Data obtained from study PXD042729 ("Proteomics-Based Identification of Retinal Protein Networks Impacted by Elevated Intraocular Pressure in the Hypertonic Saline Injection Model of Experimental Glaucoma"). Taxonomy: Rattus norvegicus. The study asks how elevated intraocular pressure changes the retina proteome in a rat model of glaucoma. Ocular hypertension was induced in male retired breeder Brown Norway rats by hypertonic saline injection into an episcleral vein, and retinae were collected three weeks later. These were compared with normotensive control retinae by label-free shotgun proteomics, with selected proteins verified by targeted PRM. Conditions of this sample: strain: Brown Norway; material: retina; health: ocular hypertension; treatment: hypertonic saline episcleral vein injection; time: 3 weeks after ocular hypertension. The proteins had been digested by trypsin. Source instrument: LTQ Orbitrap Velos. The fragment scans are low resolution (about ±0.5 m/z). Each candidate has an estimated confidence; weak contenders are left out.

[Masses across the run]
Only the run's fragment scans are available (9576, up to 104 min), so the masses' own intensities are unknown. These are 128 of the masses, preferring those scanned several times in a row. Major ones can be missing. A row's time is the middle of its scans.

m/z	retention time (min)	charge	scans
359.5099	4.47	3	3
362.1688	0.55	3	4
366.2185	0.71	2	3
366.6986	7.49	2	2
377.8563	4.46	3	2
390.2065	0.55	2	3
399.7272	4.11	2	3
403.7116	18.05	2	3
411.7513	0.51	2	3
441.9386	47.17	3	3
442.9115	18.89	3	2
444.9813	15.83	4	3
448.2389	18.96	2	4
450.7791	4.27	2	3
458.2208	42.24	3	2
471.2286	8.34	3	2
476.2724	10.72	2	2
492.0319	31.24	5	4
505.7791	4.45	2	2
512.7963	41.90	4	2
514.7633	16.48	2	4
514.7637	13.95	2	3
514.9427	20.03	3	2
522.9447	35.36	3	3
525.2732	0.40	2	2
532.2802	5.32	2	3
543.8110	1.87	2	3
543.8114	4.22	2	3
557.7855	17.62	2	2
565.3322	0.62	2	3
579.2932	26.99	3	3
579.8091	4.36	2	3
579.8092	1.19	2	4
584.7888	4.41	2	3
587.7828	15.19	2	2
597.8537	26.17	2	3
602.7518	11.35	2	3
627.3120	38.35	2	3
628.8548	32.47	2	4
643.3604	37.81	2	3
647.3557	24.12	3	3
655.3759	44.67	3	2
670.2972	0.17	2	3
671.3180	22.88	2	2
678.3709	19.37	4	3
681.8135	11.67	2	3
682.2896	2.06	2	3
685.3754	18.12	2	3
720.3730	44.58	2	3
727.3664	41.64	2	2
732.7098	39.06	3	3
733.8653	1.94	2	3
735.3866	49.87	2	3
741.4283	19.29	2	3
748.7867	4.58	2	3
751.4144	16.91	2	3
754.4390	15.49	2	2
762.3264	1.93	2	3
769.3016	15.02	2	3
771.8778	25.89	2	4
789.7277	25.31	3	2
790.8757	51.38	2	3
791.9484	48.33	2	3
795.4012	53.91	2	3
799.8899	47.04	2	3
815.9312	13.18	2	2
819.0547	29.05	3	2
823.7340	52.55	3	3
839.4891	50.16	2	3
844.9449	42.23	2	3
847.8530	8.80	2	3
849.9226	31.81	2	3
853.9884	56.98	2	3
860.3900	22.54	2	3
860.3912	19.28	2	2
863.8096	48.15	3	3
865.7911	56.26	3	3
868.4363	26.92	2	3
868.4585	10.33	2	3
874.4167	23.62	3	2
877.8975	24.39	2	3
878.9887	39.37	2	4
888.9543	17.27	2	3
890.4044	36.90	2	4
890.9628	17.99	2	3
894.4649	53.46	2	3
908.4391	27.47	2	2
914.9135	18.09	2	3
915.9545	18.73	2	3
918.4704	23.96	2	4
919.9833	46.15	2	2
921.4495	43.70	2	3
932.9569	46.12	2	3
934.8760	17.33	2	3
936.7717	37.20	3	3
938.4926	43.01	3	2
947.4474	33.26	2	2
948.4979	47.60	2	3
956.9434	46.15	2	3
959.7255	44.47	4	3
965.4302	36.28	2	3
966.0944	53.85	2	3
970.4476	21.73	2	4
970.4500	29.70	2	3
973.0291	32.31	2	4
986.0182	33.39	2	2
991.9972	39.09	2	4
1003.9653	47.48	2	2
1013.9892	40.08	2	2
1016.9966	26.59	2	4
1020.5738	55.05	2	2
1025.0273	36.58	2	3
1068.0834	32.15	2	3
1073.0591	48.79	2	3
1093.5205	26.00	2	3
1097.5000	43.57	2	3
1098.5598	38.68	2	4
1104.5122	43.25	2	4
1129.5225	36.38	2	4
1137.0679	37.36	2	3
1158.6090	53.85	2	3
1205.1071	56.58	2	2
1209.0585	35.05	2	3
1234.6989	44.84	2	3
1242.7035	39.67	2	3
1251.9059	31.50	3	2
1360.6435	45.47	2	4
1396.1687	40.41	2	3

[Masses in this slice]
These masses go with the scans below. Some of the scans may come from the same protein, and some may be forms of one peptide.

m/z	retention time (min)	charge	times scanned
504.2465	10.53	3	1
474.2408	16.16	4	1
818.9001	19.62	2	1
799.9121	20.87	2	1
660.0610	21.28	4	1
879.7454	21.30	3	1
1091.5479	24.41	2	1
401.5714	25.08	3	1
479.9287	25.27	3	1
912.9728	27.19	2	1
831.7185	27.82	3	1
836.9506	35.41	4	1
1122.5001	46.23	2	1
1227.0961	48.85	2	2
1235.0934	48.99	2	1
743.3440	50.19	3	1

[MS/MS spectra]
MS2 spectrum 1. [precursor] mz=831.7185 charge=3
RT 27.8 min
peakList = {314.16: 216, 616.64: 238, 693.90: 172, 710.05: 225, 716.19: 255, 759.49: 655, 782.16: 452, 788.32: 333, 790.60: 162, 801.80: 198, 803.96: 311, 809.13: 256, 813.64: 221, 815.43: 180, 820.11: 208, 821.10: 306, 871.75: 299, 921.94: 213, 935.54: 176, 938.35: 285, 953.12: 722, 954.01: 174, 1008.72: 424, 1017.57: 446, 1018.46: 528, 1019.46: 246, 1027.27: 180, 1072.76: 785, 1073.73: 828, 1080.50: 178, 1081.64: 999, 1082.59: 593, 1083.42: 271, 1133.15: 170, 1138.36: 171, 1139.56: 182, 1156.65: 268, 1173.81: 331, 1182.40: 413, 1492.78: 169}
Candidate: MSIQEYELIHQDKEDEGC[Carbamidomethyl]LR
Reliability: 0.90
Protein: Phosducin (Pdc, P20942)
Fragment assignments: 314.16 [b3-H2O], 693.90 [y11++], 759.49 [y18+++], 788.32 [y19+++], 871.75 [y14++], 953.12 [y15++], 1017.57 [y16++], 1081.64 [y17++], 1138.36 [y18++]

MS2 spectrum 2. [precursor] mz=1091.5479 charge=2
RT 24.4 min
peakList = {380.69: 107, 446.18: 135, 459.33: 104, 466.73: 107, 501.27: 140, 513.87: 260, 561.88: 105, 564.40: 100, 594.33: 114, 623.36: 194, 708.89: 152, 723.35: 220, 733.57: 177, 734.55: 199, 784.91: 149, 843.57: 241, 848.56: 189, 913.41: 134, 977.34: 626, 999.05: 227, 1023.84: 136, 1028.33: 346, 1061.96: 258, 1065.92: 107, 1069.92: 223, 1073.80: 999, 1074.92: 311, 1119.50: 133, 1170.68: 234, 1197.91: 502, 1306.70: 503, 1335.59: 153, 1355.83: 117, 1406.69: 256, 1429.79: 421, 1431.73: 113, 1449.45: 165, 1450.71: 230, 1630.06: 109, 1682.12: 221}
Candidate: EKGADYLVTEVEN[Deamidated]GGSLGSKK
Reliability: 0.80
Other candidates: something else [0.20]
Protein: Pyruvate kinase PKM (Pkm, P11980), if the peptide is right
Fragment assignments: 501.27 [b5], 594.33 [y12-H2O++ or b11-H2O++], 733.57 [y8], 848.56 [y9], 977.34 [y10 or b9], 1306.70 [y13], 1431.73 [b13-H2O], 1682.12 [y16]

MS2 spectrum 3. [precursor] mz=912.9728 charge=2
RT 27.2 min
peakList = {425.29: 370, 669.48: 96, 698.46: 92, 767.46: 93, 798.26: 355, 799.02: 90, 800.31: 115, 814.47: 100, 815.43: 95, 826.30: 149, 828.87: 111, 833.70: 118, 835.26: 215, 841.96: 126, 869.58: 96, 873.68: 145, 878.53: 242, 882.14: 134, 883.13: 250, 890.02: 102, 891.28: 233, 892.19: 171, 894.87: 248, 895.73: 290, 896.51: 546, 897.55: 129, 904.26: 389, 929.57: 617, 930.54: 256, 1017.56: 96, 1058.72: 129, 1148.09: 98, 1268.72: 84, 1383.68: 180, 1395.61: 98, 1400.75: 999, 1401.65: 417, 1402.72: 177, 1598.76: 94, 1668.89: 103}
Candidate: RAPAFLSADEVQDHLR
Reliability: 0.90
Protein: Ketimine reductase mu-crystallin (Crym, Q9QYU4)
Fragment assignments: 425.29 [y3], 767.46 [y6], 814.47 [b8], 835.26 [y15++], 878.53 [y7-H2O], 896.51 [y7], 897.55 [y7 13C], 904.26 [parent-H2O++], 929.57 [b9], 930.54 [b9 13C], 1058.72 [b10], 1268.72 [b12-NH3], 1383.68 [b13-NH3], 1400.75 [b13], 1401.65 [b13 13C], 1668.89 [y15]

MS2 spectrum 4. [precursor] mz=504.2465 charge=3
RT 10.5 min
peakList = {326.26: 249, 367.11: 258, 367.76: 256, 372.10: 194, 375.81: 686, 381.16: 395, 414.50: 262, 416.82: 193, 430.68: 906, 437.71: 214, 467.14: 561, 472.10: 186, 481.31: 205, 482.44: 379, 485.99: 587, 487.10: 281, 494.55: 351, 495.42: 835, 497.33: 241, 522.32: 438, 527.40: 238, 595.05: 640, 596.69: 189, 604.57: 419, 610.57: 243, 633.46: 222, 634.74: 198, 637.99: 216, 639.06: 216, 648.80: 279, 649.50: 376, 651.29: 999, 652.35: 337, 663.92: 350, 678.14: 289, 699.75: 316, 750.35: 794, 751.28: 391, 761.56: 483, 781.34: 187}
Candidate: VKEGM[Oxidation]SIVEAM[Oxidation]ER
Reliability: 0.90
Protein: Peptidyl-prolyl cis-trans isomerase A (Ppia, P10111)
Fragment assignments: 326.26 [y5++], 375.81 [y6++], 381.16 [b7++], 414.50 [b4], 430.68 [b8++], 495.42 [b9++], 522.32 [y4], 604.57 [b11++], 633.46 [y11-H2O++ or y5-H2O], 651.29 [y5], 652.35 [y5 13C], 750.35 [y6], 751.28 [y6 13C], 761.56 [b7]

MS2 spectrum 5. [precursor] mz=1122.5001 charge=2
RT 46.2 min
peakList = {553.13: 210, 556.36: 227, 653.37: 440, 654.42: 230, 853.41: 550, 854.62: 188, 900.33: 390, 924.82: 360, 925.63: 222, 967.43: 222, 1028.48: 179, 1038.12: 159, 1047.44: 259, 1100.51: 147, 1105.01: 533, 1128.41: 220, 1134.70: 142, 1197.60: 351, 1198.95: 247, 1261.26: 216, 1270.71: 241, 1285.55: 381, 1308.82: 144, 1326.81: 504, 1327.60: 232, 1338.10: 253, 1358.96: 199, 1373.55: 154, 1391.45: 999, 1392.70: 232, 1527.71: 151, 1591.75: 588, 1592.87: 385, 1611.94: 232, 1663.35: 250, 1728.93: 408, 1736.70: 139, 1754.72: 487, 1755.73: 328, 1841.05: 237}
Candidate: GC[Carbamidomethyl]DALNSSLEC[Carbamidomethyl]LAAEYPM[Oxidation]VK
Reliability: 0.90
Protein: Phosducin (Pdc, P20942)
Fragment assignments: 653.37 [y5], 654.42 [y5 13C], 853.41 [y7], 900.33 [b9-H2O], 1047.44 [b10], 1197.60 [y10], 1326.81 [y11], 1373.55 [b13-H2O], 1591.75 [b15], 1592.87 [b15 13C], 1736.70 [b16-H2O], 1754.72 [b16], 1755.73 [b16 13C], 1841.05 [y16]

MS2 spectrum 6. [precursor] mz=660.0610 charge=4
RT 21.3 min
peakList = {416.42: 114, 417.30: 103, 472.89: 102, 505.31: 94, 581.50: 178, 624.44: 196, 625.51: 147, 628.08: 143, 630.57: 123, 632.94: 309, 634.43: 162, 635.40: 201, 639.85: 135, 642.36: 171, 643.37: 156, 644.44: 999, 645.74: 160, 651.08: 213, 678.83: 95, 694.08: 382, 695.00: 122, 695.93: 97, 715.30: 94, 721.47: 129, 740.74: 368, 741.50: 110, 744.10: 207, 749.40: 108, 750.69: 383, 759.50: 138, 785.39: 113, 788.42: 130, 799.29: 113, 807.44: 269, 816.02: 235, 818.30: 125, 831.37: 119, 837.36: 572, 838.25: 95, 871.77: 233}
Candidate: KM[Oxidation]SIQEYELIHQDKEDEGC[Carbamidomethyl]LR
Reliability: 0.99
Protein: Phosducin (Pdc, P20942)
Fragment assignments: 505.31 [y4], 634.43 [y5], 694.08 [y11++], 749.40 [y6], 750.69 [y12++], 837.36 [y20+++]

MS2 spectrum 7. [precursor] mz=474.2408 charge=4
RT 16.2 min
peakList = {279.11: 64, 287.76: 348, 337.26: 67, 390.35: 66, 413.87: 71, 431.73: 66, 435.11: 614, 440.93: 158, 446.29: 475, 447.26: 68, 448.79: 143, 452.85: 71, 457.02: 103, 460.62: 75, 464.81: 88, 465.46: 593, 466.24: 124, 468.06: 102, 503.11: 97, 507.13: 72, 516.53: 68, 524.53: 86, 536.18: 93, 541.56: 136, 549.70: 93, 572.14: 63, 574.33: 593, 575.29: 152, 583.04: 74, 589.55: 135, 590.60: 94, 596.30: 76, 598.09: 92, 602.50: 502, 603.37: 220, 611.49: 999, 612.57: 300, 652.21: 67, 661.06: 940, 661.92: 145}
Candidate: TRENAEKFASSVQGDVR
Reliability: 0.99
Protein: Ketimine reductase mu-crystallin (Crym, Q9QYU4)
Fragment assignments: 287.76 [y5++], 337.26 [y6++], 446.29 [y4], 447.26 [y4 13C], 465.46 [y13+++], 524.53 [b9++ or y10-H2O++], 572.14 [b5], 574.33 [y5], 575.29 [y5 13C], 602.50 [b11-H2O++], 611.49 [b11++], 661.06 [b12++]

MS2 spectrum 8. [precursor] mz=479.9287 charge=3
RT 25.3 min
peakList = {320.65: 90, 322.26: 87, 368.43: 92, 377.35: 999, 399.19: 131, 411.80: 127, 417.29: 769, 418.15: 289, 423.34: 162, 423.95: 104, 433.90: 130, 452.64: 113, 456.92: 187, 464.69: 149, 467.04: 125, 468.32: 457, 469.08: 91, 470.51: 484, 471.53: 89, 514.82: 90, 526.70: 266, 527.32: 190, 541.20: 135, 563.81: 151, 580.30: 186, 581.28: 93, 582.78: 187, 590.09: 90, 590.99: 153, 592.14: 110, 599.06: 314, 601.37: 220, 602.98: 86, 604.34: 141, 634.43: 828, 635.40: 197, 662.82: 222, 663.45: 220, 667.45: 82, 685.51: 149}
Candidate: LGSQLADLHLENK
Reliability: 0.99
Protein: protein-ribulosamine 3-kinase (Fn3krp, F7F739)
Fragment assignments: 377.35 [y6++], 468.32 [b9++], 470.51 [y8++], 526.70 [y9++], 590.99 [y10++], 634.43 [y11++], 662.82 [y12++]

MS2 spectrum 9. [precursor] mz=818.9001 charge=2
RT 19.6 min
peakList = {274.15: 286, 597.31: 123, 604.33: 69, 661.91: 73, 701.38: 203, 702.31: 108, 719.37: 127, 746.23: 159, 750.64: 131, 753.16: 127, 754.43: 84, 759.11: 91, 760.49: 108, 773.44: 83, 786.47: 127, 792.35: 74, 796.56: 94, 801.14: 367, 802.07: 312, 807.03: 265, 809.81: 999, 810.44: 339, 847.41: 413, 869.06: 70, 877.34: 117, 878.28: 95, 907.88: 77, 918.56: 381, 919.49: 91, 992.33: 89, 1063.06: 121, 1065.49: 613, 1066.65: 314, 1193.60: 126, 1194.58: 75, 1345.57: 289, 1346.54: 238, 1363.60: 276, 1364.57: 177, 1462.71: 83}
Candidate: ENAEKFASSVQGDVR
Reliability: 0.99
Protein: Ketimine reductase mu-crystallin (Crym, Q9QYU4)
Fragment assignments: 274.15 [y2], 597.31 [y11++], 661.91 [y12++], 701.38 [b6-H2O], 719.37 [b6], 754.43 [y14++], 760.49 [y7], 809.81 [parent-H2O++], 847.41 [y8], 877.34 [b8], 918.56 [y9], 919.49 [y9 13C], 1065.49 [y10], 1066.65 [y10 13C], 1193.60 [y11], 1194.58 [y11 13C], 1345.57 [b13-H2O], 1363.60 [b13], 1364.57 [b13 13C], 1462.71 [b14]

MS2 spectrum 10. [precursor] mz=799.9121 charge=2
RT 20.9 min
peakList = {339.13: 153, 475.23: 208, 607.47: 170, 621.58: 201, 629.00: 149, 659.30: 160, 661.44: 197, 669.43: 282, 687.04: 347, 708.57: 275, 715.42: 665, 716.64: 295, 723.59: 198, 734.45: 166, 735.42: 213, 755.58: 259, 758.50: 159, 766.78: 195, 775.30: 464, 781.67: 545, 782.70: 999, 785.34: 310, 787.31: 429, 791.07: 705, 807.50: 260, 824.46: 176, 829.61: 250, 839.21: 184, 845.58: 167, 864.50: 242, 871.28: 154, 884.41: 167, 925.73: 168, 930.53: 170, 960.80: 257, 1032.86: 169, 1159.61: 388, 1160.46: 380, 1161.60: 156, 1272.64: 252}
Candidate: QVVIDNTNPDIQSR
Reliability: 0.90
Protein: Polynucleotide kinase 3'-phosphatase (Pnkp, A0A0G2JUH4)
Fragment assignments: 669.43 [b6], 715.42 [y6], 791.07 [parent-H2O++], 829.61 [y7], 884.41 [b8], 930.53 [y8], 1159.61 [y10], 1272.64 [y11]

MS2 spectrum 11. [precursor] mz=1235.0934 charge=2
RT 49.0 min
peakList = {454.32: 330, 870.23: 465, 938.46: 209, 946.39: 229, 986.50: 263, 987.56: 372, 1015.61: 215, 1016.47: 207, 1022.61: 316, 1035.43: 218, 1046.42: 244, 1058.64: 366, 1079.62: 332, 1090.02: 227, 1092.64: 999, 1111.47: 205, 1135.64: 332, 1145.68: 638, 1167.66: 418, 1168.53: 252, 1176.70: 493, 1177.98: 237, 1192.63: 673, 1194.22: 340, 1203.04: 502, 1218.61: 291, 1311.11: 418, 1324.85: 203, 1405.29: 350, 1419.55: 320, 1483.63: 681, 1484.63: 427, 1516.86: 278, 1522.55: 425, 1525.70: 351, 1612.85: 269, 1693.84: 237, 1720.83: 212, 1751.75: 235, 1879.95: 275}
Candidate: GVEPSTEDLSAHM[Oxidation]LPLDSQGASLV
Reliability: 0.60
Other candidates: something else [0.40]
Protein: Protein phosphatase 1 regulatory subunit 1A (Ppp1r1a, P19103), if the peptide is right
Fragment assignments: 986.50 [y10], 987.56 [a10], 1015.61 [b10], 1092.64 [y21++], 1176.70 [b23++], 1483.63 [b14], 1484.63 [b14 13C], 1693.84 [b16], 1751.75 [y17-H2O]

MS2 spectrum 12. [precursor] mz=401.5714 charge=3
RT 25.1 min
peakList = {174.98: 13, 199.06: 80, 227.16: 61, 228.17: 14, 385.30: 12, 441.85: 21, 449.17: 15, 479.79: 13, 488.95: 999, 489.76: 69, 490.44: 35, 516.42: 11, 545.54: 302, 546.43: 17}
Candidate: LLGELLKDSSK
Reliability: 0.90
Protein: Transaldolase (Taldo1, Q9EQS0)
Fragment assignments: 199.06 [a2], 227.16 [b2], 441.85 [b8++], 488.95 [y9++], 545.54 [y10++]

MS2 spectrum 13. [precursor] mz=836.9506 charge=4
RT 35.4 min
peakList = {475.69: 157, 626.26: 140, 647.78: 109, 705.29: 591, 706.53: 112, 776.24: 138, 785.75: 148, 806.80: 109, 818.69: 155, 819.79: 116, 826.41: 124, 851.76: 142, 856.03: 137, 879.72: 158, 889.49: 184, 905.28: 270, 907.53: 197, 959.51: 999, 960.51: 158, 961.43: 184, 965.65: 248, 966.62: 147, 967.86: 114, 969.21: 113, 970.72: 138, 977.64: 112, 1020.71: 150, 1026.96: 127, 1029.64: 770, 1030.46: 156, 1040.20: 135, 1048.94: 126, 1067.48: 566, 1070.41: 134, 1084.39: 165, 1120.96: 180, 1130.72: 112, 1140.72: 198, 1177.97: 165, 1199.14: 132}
Candidate: RRPTPATLVLTSDQSSPEVDEDRIPNPLLK
Reliability: 0.90
Protein: Protein phosphatase 1 regulatory subunit 1A (Ppp1r1a, P19103)
Fragment assignments: 705.29 [b13++ or y12++], 856.03 [b16++ or y23+++], 959.51 [b26+++], 969.21 [y17++ or b18++], 1026.96 [y18++], 1029.64 [b28+++], 1070.41 [y19++], 1120.96 [y20++], 1140.72 [b21++]

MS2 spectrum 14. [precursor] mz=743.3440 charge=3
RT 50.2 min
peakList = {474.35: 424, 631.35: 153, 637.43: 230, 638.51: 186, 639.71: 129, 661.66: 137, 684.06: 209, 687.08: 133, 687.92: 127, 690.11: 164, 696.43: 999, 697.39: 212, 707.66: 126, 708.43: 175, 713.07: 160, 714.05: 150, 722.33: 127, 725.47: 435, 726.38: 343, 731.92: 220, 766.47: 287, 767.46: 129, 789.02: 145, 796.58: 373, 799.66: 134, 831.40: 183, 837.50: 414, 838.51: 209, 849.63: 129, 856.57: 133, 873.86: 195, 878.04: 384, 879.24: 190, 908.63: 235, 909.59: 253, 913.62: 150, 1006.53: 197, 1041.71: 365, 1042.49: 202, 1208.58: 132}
Candidate: GC[Carbamidomethyl]DALNSSLEC[Carbamidomethyl]LAAEYPMVK
Reliability: 0.90
Protein: Phosducin (Pdc, P20942)
Fragment assignments: 474.35 [y4], 631.35 [b6], 637.43 [y5], 696.43 [b13++], 731.92 [b14++], 766.47 [y6], 767.46 [y6 13C], 796.58 [b15++], 799.66 [y14++], 837.50 [y7], 838.51 [y7 13C], 856.57 [y15++], 878.04 [b16++], 908.63 [y8], 1041.71 [b19++]

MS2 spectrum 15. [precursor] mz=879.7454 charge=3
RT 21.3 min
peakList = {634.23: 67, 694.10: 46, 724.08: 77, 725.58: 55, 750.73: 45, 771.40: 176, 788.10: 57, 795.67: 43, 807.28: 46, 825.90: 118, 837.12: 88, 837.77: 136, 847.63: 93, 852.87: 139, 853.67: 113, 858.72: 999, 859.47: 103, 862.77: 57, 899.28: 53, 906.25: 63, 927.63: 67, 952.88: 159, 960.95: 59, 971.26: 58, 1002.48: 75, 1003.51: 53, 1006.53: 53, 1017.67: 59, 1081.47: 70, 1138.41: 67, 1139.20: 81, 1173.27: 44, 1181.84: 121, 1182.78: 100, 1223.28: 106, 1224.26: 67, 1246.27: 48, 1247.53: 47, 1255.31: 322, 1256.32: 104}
Same neutral mass as scan 6, in a different charge state and at about the same time. Recurring here: that scan's y5, y11++ and y20+++.
Candidate: KM[Oxidation]SIQEYELIHQDKEDEGC[Carbamidomethyl]LR
Reliability: 0.99
Protein: Phosducin (Pdc, P20942)
Fragment assignments: 634.23 [y5], 694.10 [y11++], 837.12 [y20+++], 952.88 [y15++], 1002.48 [b16++], 1006.53 [y8], 1017.67 [y16++], 1081.47 [y17++], 1181.84 [y19++], 1223.28 [b20-H2O++], 1255.31 [y20++]

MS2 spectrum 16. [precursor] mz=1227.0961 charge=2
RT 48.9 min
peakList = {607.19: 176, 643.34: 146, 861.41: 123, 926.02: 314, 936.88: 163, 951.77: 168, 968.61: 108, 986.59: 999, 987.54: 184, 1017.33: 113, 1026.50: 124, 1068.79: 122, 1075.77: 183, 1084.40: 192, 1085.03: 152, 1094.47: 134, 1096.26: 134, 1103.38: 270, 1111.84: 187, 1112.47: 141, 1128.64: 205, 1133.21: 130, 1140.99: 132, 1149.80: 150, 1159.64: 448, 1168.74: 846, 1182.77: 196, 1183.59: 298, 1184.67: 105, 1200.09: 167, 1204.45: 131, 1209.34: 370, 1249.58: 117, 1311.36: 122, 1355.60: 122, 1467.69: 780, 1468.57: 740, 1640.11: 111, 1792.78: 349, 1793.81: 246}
Candidate: GVEPSTEDLSAHMLPLDSQGASLV
Reliability: 0.90
Protein: Protein phosphatase 1 regulatory subunit 1A (Ppp1r1a, P19103)
Fragment assignments: 643.34 [y7-H2O], 968.61 [y10-H2O], 986.59 [y10], 1068.79 [b21++ or b11-H2O], 1075.77 [y21-H2O++], 1084.40 [y21++], 1168.74 [b23++], 1467.69 [b14], 1468.57 [b14 13C], 1792.78 [b17], 1793.81 [b17 13C]

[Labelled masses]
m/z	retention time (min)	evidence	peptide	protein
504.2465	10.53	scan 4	VKEGM[Oxidation]SIVEAM[Oxidation]ER	Ppia
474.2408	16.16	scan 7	TRENAEKFASSVQGDVR	Crym
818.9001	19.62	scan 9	ENAEKFASSVQGDVR	Crym
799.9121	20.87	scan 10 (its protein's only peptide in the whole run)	QVVIDNTNPDIQSR	Pnkp (rests on one peptide)
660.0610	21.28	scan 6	KM[Oxidation]SIQEYELIHQDKEDEGC[Carbamidomethyl]LR	Pdc
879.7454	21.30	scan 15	KM[Oxidation]SIQEYELIHQDKEDEGC[Carbamidomethyl]LR	Pdc
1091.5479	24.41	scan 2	EKGADYLVTEVEN[Deamidated]GGSLGSKK (uncertain)	Pkm, if the peptide is right
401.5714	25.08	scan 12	LLGELLKDSSK	Taldo1
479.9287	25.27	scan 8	LGSQLADLHLENK	Fn3krp
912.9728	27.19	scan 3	RAPAFLSADEVQDHLR	Crym
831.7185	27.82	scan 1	MSIQEYELIHQDKEDEGC[Carbamidomethyl]LR	Pdc
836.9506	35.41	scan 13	RRPTPATLVLTSDQSSPEVDEDRIPNPLLK	Ppp1r1a
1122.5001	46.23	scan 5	GC[Carbamidomethyl]DALNSSLEC[Carbamidomethyl]LAAEYPM[Oxidation]VK	Pdc
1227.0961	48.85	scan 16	GVEPSTEDLSAHMLPLDSQGASLV	Ppp1r1a
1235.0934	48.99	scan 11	GVEPSTEDLSAHM[Oxidation]LPLDSQGASLV (uncertain)	Ppp1r1a, if the peptide is right
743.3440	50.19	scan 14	GC[Carbamidomethyl]DALNSSLEC[Carbamidomethyl]LAAEYPMVK	Pdc

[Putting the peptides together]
- Scans 1, 5, 6, 14 and 15: 3 peptides of Phosducin (Pdc, P20942). These scans cover residues 71-91 and 147-166 of its 246 residues.
- Scans 3, 7 and 9: 3 peptides of Ketimine reductase mu-crystallin (Crym, Q9QYU4). These scans cover residues 3-18 and 169-185 of its 313 residues.
- Scans 13 and 16: 2 peptides of Protein phosphatase 1 regulatory subunit 1A (Ppp1r1a, P19103). These scans cover residues 32-61 and 148-171 of its 171 residues. Scan 11 may belong here too.